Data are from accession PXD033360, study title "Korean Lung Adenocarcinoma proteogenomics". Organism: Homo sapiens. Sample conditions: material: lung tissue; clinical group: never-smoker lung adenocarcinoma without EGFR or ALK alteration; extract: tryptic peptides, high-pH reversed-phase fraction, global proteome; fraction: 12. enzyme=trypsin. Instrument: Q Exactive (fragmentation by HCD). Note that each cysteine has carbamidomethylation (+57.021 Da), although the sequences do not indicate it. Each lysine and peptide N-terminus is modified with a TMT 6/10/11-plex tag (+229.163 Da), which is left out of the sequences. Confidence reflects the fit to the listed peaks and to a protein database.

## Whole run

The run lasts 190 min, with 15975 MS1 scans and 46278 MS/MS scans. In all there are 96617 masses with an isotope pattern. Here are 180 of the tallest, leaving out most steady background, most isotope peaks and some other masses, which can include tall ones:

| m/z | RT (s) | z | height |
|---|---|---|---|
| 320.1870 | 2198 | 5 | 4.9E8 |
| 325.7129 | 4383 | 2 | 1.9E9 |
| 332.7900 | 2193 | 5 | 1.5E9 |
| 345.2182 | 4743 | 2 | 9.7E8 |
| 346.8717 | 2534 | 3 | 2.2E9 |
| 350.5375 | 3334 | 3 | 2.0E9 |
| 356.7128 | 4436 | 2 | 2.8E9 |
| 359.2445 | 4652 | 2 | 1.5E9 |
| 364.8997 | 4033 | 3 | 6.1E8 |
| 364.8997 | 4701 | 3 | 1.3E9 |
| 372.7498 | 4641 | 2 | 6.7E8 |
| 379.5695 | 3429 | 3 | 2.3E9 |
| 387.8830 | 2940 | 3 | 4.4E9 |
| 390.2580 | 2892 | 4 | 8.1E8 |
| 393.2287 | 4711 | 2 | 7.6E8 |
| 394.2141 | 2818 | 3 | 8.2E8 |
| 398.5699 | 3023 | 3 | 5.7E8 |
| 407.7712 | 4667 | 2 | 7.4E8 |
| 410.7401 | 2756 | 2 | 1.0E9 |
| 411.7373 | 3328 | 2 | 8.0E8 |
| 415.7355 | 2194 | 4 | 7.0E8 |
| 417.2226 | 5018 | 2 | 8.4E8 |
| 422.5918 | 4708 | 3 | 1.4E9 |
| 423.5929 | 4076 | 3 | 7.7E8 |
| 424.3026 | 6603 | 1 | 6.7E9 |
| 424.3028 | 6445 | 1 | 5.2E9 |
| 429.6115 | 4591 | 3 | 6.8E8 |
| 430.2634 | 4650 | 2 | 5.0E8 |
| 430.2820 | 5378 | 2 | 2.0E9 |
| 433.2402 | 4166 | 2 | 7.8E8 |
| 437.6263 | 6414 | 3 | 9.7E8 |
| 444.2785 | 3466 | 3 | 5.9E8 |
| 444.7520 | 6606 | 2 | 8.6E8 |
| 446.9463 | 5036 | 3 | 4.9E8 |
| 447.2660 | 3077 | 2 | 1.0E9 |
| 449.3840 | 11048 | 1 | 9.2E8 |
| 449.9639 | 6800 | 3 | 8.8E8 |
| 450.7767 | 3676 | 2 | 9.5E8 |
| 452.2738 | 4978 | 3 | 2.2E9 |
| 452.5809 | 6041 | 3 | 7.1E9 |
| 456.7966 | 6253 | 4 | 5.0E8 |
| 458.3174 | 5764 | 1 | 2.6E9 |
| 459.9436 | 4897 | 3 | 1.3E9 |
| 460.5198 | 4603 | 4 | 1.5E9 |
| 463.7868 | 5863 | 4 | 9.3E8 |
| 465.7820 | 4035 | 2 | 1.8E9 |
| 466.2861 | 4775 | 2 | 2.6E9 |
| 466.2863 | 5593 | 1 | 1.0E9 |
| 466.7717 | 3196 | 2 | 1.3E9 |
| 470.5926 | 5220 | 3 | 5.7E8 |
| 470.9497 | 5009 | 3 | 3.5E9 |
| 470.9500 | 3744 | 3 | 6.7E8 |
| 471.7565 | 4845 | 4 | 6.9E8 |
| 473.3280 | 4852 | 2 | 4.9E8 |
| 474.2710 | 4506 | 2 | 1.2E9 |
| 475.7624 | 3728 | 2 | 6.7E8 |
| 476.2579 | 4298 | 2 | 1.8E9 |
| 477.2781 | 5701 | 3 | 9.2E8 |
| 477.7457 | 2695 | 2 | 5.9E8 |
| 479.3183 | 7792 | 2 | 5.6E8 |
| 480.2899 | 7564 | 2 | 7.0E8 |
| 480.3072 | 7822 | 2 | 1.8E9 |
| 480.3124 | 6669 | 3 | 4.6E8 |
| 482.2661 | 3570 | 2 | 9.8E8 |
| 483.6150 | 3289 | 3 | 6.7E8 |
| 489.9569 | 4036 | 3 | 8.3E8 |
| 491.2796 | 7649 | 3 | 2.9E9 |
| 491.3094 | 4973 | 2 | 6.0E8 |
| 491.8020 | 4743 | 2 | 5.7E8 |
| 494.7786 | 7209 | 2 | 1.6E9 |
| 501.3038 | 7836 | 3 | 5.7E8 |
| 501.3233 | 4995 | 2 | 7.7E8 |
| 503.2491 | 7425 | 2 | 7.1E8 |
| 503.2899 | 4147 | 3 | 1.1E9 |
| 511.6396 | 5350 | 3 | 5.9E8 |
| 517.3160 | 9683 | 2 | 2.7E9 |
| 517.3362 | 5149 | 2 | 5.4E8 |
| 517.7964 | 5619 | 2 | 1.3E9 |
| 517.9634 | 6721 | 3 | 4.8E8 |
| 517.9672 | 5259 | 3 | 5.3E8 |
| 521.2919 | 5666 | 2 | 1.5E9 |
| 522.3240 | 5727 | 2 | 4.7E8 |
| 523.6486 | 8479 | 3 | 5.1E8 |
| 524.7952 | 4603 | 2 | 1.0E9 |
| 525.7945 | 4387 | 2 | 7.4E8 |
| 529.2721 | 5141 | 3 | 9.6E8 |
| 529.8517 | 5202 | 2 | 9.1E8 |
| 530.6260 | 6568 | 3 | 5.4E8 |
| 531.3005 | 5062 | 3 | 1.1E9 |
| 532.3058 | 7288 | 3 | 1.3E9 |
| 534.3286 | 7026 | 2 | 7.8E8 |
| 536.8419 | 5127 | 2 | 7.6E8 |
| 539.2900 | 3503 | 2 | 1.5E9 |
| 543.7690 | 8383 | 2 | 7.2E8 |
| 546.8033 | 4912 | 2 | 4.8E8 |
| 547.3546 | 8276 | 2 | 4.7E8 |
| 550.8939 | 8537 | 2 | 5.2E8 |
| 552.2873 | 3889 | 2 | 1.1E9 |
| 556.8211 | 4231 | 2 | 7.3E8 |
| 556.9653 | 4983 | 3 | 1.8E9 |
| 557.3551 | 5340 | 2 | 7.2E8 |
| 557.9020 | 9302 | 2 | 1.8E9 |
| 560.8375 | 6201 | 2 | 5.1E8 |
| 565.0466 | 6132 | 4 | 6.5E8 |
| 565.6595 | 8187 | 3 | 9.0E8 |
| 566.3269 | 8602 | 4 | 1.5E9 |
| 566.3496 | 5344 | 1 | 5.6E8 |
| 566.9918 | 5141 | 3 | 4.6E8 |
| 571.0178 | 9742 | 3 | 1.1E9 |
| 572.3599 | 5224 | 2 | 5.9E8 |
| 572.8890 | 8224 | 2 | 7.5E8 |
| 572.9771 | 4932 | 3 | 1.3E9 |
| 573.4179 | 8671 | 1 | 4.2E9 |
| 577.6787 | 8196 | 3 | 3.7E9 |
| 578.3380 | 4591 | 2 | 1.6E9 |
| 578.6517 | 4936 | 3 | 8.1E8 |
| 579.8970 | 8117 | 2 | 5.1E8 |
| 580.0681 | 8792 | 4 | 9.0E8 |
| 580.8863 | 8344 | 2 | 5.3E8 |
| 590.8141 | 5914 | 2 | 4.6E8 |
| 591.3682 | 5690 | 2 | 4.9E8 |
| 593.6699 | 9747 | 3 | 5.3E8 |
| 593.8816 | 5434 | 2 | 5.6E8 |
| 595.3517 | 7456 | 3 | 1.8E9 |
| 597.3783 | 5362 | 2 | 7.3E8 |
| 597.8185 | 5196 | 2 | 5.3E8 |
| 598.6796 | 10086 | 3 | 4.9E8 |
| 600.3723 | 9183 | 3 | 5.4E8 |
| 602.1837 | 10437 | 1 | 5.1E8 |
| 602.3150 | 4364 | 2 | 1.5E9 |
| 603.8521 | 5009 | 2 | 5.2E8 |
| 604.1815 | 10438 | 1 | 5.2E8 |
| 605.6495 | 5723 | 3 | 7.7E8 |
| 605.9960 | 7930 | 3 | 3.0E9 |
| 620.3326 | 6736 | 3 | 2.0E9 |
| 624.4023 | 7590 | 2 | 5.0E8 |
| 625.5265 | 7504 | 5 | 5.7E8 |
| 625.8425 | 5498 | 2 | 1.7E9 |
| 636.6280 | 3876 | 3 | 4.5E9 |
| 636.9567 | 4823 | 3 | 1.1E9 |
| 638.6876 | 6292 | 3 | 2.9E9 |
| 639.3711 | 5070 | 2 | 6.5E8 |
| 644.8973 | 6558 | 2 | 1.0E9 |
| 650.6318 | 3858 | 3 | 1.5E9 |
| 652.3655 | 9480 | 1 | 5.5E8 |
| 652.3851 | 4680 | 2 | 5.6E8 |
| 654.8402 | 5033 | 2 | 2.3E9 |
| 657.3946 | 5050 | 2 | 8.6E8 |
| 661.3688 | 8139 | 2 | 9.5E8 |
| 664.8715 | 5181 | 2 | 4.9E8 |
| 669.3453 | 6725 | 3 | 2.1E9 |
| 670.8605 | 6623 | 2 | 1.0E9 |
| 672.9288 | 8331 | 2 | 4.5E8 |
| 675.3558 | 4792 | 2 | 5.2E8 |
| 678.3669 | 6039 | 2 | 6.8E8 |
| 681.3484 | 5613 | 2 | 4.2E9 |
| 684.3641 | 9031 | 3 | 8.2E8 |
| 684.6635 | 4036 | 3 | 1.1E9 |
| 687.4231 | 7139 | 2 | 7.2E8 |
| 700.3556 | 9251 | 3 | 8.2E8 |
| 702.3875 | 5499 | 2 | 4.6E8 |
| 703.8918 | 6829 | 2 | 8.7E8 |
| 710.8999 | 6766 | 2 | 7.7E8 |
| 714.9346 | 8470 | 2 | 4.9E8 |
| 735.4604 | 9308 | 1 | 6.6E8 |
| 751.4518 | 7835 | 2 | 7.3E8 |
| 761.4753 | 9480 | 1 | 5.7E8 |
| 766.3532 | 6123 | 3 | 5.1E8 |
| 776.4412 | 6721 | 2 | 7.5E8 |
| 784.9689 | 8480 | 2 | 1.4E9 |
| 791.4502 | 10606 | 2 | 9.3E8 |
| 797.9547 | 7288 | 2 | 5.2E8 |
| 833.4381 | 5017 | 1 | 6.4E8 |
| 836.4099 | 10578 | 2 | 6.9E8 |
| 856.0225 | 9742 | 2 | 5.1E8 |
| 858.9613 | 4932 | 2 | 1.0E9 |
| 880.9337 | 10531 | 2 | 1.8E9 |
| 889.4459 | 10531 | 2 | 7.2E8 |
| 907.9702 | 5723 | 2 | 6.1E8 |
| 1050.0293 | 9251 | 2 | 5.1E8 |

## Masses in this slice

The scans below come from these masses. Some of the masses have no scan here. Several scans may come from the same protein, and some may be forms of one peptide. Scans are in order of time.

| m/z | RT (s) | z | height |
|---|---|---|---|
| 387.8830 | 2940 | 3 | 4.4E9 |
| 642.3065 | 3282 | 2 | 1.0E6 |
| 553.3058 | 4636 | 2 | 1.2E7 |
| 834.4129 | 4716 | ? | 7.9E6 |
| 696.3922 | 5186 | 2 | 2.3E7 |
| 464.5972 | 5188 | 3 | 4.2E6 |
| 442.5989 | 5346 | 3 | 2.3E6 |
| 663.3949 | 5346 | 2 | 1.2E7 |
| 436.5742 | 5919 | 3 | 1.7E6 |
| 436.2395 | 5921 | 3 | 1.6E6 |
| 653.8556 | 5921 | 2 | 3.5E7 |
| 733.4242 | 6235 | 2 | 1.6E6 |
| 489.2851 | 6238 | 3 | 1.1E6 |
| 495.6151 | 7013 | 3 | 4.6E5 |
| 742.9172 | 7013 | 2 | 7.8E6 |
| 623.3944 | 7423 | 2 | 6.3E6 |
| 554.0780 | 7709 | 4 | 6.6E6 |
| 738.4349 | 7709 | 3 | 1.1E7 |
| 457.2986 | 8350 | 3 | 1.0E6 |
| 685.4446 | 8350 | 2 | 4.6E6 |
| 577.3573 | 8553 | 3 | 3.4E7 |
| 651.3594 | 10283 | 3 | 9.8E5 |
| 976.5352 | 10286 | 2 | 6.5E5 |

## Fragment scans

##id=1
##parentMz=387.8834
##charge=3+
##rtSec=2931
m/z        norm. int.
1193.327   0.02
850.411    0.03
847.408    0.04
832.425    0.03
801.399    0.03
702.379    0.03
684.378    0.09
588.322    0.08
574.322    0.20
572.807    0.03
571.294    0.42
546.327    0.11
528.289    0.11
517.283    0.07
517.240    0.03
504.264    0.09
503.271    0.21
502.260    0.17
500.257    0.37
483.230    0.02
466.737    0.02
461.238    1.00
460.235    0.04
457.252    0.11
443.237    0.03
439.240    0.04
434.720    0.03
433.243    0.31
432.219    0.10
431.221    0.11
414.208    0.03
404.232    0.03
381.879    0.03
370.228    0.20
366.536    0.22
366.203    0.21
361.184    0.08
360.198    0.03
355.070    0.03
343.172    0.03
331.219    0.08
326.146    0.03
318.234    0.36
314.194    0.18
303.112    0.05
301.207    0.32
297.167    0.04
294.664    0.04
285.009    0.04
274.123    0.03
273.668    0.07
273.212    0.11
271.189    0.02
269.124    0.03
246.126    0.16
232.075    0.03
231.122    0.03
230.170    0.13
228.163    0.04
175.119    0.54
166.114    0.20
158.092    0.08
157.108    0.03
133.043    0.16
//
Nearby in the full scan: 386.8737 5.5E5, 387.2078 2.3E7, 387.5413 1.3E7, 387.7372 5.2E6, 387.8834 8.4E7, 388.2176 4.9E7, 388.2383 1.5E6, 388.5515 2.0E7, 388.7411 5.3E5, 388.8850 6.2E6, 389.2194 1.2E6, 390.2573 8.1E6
Best candidate: ACIHYLR, 50%; ASWAREGR, 25%
Identified fragments for the leading candidate: immonium C(cam) (133.04); y1-H2O (157.11); y1-NH3 (158.09); y1 (175.12); cleaved tag (230.17); internal CI-CO (246.13); a1 (273.21); internal CI (274.12); y4++ (294.66); b1 (301.21); parent-H2O+++ (381.88); y6++ (431.22); a2 (433.24); b2 (461.24); a3 (546.33); y4-NH3 (571.29); b3 (574.32); y4 (588.32); y5-NH3 (684.38)

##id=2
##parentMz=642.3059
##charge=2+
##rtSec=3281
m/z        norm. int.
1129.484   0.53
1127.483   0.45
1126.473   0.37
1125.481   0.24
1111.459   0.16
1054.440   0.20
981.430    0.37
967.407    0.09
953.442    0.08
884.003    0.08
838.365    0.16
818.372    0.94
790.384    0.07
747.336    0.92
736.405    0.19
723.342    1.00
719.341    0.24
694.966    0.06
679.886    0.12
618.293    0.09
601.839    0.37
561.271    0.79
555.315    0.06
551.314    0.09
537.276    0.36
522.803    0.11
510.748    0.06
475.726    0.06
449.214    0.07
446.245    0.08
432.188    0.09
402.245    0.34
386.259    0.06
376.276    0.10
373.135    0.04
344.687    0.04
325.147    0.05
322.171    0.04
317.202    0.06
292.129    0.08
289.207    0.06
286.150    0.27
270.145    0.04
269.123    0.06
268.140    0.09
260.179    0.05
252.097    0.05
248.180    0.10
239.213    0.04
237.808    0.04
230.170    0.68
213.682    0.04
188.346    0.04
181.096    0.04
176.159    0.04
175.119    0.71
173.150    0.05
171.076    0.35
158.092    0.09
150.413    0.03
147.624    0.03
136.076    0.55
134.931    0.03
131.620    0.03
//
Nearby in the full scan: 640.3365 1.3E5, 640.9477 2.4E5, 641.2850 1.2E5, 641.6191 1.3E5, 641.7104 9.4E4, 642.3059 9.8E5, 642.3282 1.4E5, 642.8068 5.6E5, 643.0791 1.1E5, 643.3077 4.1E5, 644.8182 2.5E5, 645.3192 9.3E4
Best candidate: SEN[Deamidated]GEAYQR, 99%
Identified fragments: immonium Y (136.08); y1-NH3 (158.09); y1 (175.12); cleaved tag (230.17); y2-NH3 (286.15); a1 (289.21); internal YQ (292.13); b1 (317.20); y5-NH3++ (325.15); internal N[Deamidated]GEA (373.14); b2 (446.25); y3-NH3 (449.21); y4 (537.28); b3 (561.27); b4 (618.29); a5 (719.34); y6 (723.34); b5 (747.34); b6 (818.37); y7 (838.37); a7 (953.44); y8 (967.41); b7 (981.43)

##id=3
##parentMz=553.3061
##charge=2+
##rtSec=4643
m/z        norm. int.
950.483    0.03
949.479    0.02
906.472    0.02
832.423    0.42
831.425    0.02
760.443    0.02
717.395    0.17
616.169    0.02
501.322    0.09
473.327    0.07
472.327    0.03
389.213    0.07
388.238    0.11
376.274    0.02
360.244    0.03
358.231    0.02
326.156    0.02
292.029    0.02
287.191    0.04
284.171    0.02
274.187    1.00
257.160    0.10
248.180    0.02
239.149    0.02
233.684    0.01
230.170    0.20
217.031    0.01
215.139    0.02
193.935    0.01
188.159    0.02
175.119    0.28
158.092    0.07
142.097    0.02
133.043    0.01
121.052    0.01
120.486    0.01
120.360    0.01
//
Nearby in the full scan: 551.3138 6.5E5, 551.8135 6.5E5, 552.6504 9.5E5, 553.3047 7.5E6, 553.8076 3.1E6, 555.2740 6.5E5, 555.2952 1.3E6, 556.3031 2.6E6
Best candidate: GTITDDVR, 99%
Identified fragments: y1-NH3 (158.09); y1 (175.12); internal TI (215.14); cleaved tag (230.17); y2-NH3 (257.16); y2 (274.19); b1 (287.19); a2 (360.24); b2 (388.24); y3 (389.21); a3 (473.33); b3 (501.32); b5 (717.40); b6 (832.42)

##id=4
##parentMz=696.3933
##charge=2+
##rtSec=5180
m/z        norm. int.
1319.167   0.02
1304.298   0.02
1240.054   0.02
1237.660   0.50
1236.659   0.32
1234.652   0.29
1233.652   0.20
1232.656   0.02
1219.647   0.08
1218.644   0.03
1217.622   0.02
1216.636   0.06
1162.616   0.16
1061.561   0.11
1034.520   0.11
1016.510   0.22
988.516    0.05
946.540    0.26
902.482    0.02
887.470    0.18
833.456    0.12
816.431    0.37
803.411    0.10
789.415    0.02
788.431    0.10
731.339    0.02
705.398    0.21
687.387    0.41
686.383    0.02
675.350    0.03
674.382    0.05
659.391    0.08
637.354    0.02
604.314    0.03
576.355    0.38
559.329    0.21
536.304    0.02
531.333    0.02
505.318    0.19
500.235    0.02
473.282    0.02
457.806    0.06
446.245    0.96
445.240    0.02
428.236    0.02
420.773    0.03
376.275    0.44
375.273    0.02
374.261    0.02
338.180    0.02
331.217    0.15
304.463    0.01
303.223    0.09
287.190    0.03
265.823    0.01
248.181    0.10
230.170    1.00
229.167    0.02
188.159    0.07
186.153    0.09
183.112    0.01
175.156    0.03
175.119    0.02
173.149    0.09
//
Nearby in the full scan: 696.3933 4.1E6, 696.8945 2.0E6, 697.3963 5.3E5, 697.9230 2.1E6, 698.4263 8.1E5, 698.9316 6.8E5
Best candidate: TDLQEAEK, 99%
Identified fragments: cleaved tag (230.17); a1 (303.22); b1 (331.22); y1 (376.28); b2-H2O (428.24); b2 (446.25); y2 (505.32); a3 (531.33); b3 (559.33); y3 (576.36); a4 (659.39); b4 (687.39); y4 (705.40); a5 (788.43); b5 (816.43); y5 (833.46); b6 (887.47); y6 (946.54); a7 (988.52); b7 (1016.51); y7 (1061.56)

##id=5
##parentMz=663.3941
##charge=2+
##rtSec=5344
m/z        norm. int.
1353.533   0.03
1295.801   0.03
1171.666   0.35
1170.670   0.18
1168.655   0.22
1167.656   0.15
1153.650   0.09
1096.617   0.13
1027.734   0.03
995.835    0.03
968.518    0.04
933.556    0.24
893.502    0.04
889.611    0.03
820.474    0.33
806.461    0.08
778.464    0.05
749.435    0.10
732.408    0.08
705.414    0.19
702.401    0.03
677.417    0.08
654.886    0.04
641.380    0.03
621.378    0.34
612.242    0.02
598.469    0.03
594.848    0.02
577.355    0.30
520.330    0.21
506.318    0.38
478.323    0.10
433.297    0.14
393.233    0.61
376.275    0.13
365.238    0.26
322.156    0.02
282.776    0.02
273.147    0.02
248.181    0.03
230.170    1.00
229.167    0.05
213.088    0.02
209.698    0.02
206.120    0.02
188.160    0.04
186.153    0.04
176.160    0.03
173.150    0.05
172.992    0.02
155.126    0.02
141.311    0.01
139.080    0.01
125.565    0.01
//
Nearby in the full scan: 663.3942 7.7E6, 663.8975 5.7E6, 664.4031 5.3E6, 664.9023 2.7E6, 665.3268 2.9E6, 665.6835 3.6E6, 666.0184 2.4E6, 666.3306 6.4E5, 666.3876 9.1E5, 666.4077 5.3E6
Best candidate: YLAQTSGK, 99%
Identified fragments: cleaved tag (230.17); a1 (365.24); y1 (376.28); b1 (393.23); y2 (433.30); a2 (478.32); b2 (506.32); y3 (520.33); b3 (577.36); y4 (621.38); parent-NH3++ (654.89); a4 (677.42); b4 (705.41); y5-NH3 (732.41); y5 (749.44); a5 (778.46); b5 (806.46); y6 (820.47); y7 (933.56)

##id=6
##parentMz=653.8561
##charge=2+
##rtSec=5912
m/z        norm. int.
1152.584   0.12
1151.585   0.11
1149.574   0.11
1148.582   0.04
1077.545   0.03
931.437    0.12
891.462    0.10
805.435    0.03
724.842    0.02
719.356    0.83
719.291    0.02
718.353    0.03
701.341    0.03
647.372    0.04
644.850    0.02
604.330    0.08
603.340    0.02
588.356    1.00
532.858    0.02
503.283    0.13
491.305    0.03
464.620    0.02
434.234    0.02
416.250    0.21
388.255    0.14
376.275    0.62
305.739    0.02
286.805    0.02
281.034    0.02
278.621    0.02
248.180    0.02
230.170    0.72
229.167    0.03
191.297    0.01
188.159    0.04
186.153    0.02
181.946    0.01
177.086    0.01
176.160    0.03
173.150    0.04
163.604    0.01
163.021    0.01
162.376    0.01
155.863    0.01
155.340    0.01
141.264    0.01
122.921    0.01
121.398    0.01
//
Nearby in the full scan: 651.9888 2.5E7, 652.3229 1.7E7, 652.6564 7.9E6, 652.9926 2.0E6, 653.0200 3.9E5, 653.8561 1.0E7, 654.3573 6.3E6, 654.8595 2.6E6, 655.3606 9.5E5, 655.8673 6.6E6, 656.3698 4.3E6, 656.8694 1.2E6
Best candidate: WSTDPDK, 99%
Identified fragments: cleaved tag (230.17); y1 (376.28); a1 (388.26); b1 (416.25); y2 (491.31); b2 (503.28); y3 (588.36); b3 (604.33); parent-H2O++ (644.85); b4-H2O (701.34); b4 (719.36); y6 (891.46); b6 (931.44)

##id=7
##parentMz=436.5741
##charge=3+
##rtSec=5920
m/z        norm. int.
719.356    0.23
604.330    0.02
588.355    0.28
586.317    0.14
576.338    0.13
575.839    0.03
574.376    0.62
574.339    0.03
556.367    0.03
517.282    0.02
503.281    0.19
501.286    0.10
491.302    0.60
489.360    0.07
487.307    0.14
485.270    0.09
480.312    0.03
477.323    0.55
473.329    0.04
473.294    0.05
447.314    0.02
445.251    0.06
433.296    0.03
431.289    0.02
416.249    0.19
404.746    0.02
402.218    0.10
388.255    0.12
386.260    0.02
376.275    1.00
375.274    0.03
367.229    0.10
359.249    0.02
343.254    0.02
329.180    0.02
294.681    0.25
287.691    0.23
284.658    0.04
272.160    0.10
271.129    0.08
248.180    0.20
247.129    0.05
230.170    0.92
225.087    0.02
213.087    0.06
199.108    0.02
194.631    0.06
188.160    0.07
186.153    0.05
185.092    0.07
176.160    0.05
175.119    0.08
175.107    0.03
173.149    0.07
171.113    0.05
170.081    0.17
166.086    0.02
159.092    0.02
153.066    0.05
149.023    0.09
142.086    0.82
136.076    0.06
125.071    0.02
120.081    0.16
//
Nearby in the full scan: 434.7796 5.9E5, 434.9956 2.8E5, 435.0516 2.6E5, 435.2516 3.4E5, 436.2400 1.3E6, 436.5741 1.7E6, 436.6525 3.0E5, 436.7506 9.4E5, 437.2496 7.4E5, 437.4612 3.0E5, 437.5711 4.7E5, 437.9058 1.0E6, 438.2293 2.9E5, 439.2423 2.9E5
Best candidate: WSTDPDK picked at isotope +1, 99%
Identified fragments: immonium W (159.09); cleaved tag (230.17); y3++ (294.68); y1-NH3 (359.25); y1 (376.28); a1 (388.26); b1 (416.25); y2-H2O (473.29); b2-H2O (485.27); y2 (491.30); b2 (503.28); a3 (576.34); b3-H2O (586.32); y3 (588.36); b3 (604.33); b4 (719.36)

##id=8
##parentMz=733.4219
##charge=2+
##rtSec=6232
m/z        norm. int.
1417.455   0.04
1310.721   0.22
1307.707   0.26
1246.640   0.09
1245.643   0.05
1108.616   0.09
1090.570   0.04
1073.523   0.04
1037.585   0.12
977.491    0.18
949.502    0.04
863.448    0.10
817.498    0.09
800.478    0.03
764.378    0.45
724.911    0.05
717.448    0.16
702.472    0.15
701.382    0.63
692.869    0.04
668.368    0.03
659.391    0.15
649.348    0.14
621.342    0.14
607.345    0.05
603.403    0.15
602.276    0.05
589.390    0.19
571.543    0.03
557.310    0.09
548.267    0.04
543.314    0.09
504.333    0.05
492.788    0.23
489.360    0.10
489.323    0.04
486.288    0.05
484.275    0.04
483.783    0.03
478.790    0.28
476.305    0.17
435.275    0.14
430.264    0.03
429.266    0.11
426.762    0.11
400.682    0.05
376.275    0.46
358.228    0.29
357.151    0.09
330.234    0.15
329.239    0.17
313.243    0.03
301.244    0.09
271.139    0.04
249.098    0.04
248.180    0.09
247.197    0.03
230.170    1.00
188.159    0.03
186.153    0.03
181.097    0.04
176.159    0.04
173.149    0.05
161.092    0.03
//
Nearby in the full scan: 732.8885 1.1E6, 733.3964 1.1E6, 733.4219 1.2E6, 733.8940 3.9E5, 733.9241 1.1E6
Best candidate: QAGYDVNIK, 99%
Identified fragments: cleaved tag (230.17); a1 (330.23); b1 (358.23); y1 (376.28); b2 (429.27); b3 (486.29); y2 (489.36); y3 (603.40); b4 (649.35); y4 (702.47); parent-NH3++ (724.91); b5 (764.38); y5-NH3 (800.48); y5 (817.50); b6 (863.45); b7 (977.49); y7 (1037.59); b8 (1090.57); y8 (1108.62)

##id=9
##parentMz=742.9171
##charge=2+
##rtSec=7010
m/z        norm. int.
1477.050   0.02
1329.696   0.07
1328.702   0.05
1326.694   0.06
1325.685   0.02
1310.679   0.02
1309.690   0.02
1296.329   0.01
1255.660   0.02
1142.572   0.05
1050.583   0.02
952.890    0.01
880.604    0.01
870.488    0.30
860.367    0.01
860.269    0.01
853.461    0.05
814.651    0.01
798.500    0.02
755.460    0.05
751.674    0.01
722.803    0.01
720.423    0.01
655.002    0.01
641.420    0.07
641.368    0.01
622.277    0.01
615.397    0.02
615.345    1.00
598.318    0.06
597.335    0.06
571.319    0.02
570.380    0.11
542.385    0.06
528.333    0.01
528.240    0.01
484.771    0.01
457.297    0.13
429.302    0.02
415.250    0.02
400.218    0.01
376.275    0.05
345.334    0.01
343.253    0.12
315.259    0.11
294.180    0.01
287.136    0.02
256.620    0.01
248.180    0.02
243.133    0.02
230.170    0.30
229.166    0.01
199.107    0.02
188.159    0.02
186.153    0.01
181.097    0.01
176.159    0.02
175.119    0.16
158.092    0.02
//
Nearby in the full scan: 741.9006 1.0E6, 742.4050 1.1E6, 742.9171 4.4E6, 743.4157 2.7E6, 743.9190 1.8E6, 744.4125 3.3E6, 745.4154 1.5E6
Best candidate: LNLANDPTIER, 99%
Identified fragments: y1-NH3 (158.09); y1 (175.12); internal PT-H2O (181.10); internal PT (199.11); cleaved tag (230.17); internal IE (243.13); y2-NH3 (287.14); a1 (315.26); b1 (343.25); y3-NH3 (400.22); a2 (429.30); b2 (457.30); a3 (542.39); b3 (570.38); y5-H2O (597.34); y5-NH3 (598.32); y5 (615.35); b4 (641.42); b5 (755.46); b6-NH3 (853.46); b6 (870.49); b8-H2O (1050.58); y10 (1142.57)

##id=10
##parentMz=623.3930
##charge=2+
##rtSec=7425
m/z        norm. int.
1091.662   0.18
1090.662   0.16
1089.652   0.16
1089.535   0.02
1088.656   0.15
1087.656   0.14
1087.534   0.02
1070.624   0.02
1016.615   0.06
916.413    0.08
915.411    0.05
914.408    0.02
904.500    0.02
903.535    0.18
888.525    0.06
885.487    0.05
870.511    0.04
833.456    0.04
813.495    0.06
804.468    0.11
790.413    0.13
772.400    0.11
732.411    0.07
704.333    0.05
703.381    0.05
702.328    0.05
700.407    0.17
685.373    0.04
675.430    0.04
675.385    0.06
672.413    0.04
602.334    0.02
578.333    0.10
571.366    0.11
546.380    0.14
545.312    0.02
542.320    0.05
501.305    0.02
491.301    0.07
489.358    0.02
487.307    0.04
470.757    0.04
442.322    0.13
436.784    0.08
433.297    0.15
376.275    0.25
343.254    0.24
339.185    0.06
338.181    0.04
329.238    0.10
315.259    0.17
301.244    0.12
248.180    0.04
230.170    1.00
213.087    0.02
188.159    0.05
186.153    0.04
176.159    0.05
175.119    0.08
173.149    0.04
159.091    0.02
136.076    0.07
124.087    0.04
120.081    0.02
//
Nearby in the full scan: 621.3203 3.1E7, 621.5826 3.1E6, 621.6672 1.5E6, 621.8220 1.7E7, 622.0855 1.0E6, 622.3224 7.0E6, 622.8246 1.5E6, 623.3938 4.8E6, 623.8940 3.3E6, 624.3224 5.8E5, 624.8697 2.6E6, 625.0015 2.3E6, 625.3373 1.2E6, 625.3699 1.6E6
Best candidate: IVEELGK, 50%; LVEELGK, 50%
Identified fragments for the leading candidate: cleaved tag (230.17); a1 (315.26); b1 (343.25); y1 (376.28); y2 (433.30); b2 (442.32); y3 (546.38); b3 (571.37); a4 (672.41); y4 (675.43); b4 (700.41); y5 (804.47); b5 (813.50); b6 (870.51); y6 (903.54)

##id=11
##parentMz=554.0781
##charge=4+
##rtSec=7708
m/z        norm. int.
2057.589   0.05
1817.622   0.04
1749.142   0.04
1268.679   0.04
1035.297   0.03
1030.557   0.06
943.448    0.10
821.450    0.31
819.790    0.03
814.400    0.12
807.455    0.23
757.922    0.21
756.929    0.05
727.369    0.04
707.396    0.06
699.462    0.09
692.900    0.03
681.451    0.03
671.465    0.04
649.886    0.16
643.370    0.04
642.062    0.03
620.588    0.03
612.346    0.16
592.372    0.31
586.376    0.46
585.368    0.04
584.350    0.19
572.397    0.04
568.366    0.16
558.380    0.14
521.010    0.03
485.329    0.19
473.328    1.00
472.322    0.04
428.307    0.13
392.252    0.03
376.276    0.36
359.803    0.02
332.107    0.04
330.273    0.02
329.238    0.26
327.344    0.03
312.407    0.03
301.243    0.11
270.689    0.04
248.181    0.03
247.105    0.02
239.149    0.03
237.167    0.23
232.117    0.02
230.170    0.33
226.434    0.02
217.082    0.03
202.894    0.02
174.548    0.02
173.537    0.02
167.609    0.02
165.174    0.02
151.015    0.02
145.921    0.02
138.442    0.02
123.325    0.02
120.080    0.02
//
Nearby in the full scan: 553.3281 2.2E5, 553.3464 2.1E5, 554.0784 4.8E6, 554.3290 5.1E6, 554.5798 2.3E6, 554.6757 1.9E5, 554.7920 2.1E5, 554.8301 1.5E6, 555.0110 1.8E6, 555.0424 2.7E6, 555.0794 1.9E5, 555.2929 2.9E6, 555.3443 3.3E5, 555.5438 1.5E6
Best candidate: VVGTITDDVRVQEVPK, 99%
Identified fragments: internal TD (217.08); cleaved tag (230.17); y2++ (237.17); a1 (301.24); b1 (329.24); internal TDD (332.11); y1 (376.28); b2 (428.31); y2 (473.33); b3 (485.33); a4 (558.38); b4-H2O (568.37); y3 (572.40); b4 (586.38); y8++ (592.37); b10++ (643.37); y9++ (649.89); a5 (671.47); b5-H2O (681.45); b11++ (692.90); b5 (699.46); y10++ (707.40); b12++ (756.93); y11++ (757.92); b13++ (821.45); b8 (1030.56)

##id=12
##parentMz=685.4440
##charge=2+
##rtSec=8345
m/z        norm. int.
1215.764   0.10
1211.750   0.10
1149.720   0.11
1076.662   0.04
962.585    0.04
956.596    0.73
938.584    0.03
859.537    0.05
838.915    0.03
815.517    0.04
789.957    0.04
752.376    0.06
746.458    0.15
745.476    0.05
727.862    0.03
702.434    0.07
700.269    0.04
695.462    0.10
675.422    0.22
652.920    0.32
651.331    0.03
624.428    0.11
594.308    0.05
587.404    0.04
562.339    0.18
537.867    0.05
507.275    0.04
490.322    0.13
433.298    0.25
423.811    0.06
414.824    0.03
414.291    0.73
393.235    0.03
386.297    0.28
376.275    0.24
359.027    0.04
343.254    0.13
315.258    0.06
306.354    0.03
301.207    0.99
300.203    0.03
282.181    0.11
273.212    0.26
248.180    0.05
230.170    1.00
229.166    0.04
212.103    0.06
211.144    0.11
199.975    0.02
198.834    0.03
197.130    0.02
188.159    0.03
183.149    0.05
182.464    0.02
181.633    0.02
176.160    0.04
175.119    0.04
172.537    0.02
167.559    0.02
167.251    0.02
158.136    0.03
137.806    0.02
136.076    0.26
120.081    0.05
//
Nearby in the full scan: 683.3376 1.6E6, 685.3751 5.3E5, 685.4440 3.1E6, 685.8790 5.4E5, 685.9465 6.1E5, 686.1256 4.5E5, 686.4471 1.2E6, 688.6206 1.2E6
Best candidate: AIPLALEGK, 99%
Identified fragments: internal IP-CO (183.15); internal IP (211.14); cleaved tag (230.17); a1 (273.21); internal PLA (282.18); b1 (301.21); y1 (376.28); a2 (386.30); b2 (414.29); y2 (433.30); y3 (562.34); b4 (624.43); y4 (675.42); b5 (695.46); y5 (746.46); y6 (859.54); y7-H2O (938.58); y7 (956.60)

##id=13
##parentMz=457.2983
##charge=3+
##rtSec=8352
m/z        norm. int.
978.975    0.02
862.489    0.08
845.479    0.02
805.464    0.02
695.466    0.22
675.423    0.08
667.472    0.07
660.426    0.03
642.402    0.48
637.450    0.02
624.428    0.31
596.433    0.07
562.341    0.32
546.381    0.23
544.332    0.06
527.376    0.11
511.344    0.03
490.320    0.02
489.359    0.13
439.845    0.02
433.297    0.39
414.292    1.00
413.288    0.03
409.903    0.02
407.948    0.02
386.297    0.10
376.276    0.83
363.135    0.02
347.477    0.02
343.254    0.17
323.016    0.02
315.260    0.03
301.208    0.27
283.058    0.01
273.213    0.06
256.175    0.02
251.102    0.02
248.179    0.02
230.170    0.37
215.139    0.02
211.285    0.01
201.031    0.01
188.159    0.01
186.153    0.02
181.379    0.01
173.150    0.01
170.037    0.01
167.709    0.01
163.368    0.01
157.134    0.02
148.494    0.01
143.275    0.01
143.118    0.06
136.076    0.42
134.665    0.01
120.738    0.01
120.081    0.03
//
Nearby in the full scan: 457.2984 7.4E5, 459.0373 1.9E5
Same neutral mass as scan 12, at another charge and at about the same time. Recurring here: that scan's b1, b2, b4, b5, y1, y2, y3 and y4.
Best candidate: AIPLALEGK, 99%
Identified fragments: cleaved tag (230.17); a1 (273.21); b1 (301.21); y1 (376.28); a2 (386.30); b2 (414.29); y2 (433.30); b3 (511.34); y3-H2O (544.33); y3 (562.34); a4 (596.43); b4 (624.43); a5 (667.47); y4 (675.42); b5 (695.47)

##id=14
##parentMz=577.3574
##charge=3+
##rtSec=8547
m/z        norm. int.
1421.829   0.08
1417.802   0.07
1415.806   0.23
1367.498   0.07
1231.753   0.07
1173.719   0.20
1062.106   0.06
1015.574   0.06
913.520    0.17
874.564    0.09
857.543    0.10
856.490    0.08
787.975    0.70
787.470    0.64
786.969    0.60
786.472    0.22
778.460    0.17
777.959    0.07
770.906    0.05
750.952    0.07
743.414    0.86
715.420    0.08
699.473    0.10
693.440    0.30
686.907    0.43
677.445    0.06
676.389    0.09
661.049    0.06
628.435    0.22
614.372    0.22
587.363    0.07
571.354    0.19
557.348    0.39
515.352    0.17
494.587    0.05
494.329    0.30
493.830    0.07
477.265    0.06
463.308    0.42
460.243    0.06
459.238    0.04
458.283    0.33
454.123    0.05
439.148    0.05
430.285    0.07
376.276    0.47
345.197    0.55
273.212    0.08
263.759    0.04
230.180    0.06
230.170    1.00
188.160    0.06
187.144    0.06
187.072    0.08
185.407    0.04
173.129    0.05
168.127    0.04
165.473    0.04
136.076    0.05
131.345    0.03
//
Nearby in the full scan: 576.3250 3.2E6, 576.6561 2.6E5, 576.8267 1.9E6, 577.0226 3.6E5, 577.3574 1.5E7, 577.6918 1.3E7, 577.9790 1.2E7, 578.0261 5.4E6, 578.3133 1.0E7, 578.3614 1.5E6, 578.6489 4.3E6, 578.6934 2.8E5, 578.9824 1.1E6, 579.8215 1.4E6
Best candidate: DLVGELGTALRK, 99%
Identified fragments: internal GE (187.07); cleaved tag (230.17); b1 (345.20); y1 (376.28); a2 (430.29); b2 (458.28); y7++ (494.33); y2-NH3 (515.35); b3 (557.35); parent-H2O+++ (571.35); y9++ (587.36); b4 (614.37); y3-NH3 (628.44); y11++ (693.44); y4-NH3 (699.47); a5 (715.42); b5 (743.41); b6 (856.49); y6-NH3 (857.54); y6 (874.56); b7 (913.52); y9 (1173.72)

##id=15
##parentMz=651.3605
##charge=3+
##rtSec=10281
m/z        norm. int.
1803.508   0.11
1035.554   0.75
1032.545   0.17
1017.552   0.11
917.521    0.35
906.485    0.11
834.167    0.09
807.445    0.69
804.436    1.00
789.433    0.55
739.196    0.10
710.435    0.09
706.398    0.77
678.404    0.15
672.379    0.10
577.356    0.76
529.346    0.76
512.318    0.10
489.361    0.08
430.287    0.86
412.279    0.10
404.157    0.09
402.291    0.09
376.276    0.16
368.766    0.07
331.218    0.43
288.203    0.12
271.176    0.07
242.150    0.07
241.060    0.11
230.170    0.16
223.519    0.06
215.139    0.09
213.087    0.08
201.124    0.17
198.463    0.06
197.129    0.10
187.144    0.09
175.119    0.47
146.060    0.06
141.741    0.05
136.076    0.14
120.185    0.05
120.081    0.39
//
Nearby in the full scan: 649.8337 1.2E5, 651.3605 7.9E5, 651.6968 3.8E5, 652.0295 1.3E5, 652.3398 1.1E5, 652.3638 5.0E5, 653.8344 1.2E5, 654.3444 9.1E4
Best candidate: TVFETLDIGW[Dioxidation]QLLR, 90%
Identified fragments: immonium F (120.08); y1 (175.12); internal TL-CO (187.14); internal TL-H2O (197.13); internal TL (215.14); cleaved tag (230.17); internal QL (242.15); y2-NH3 (271.18); y2 (288.20); b1 (331.22); a2 (402.29); internal GW[Dioxidation]Q (404.16); b2-H2O (412.28); b2 (430.29); y4-NH3 (512.32); y4 (529.35); b3 (577.36); a4 (678.40); b4 (706.40); b5-H2O (789.43); y6 (804.44); b5 (807.45); y7 (917.52); b7-H2O (1017.55); y8 (1032.55); b7 (1035.55)

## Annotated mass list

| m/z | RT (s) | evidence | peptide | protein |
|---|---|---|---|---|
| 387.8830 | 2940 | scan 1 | ACIHYLR (only a guess) | OTUD4, if the peptide is right |
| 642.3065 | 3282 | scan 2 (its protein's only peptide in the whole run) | SEN[Deamidated]GEAYQR | SLC39A11 (rests on one peptide) |
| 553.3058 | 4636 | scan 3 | GTITDDVR | RPL18 |
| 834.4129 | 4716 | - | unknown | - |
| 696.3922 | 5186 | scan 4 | TDLQEAEK | PPP1R12A |
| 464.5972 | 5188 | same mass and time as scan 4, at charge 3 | TDLQEAEK | PPP1R12A |
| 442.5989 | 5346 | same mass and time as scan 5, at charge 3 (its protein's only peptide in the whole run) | YLAQTSGK | GPX7 (rests on one peptide) |
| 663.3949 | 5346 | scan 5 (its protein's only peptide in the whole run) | YLAQTSGK | GPX7 (rests on one peptide) |
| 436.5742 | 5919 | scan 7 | WSTDPDK picked at isotope +1 | FUCA1 |
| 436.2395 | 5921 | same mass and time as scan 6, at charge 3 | WSTDPDK | FUCA1 |
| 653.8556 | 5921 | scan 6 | WSTDPDK | FUCA1 |
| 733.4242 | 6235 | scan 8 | QAGYDVNIK | PPP1R12A |
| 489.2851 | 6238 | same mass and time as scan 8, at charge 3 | QAGYDVNIK | PPP1R12A |
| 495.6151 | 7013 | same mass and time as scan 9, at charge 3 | LNLANDPTIER | ATP6V1B2 (or a close relative) |
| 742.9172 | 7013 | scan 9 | LNLANDPTIER | ATP6V1B2 (or a close relative) |
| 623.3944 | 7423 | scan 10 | IVEELGK (I or L uncertain) | OTUD4 (or a close relative) |
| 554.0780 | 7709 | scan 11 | VVGTITDDVRVQEVPK | RPL18 |
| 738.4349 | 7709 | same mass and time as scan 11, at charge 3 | VVGTITDDVRVQEVPK | RPL18 |
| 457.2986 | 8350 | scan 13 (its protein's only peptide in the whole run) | AIPLALEGK | DDX56 (rests on one peptide) |
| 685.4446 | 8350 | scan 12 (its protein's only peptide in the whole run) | AIPLALEGK | DDX56 (rests on one peptide) |
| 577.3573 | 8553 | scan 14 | DLVGELGTALRK | FUCA1 |
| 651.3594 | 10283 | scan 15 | TVFETLDIGW[Dioxidation]QLLR | ATP6V1B2 |
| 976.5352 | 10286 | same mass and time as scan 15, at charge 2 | TVFETLDIGW[Dioxidation]QLLR | ATP6V1B2 |

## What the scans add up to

- Scans 3 and 11: 2 peptides of Large ribosomal subunit protein eL18 (RPL18, Q07020). These scans cover residues 82-97 of its 188 residues.
- Scans 4 and 8: 2 peptides of Protein phosphatase 1 regulatory subunit 12A (PPP1R12A, O14974). These scans cover residues 220-228 and 702-709 of its 1030 residues.
- Scans 6, 7 and 14: 2 peptides of Tissue alpha-L-fucosidase (FUCA1, P04066). These scans cover residues 163-174 and 432-438 of its 466 residues.
- Scans 9 and 15: 2 peptides of V-type proton ATPase subunit B, brain isoform (ATP6V1B2, P21281). These scans cover residues 261-271 and 472-485 of its 511 residues. 1 of the peptides could also come from a close relative.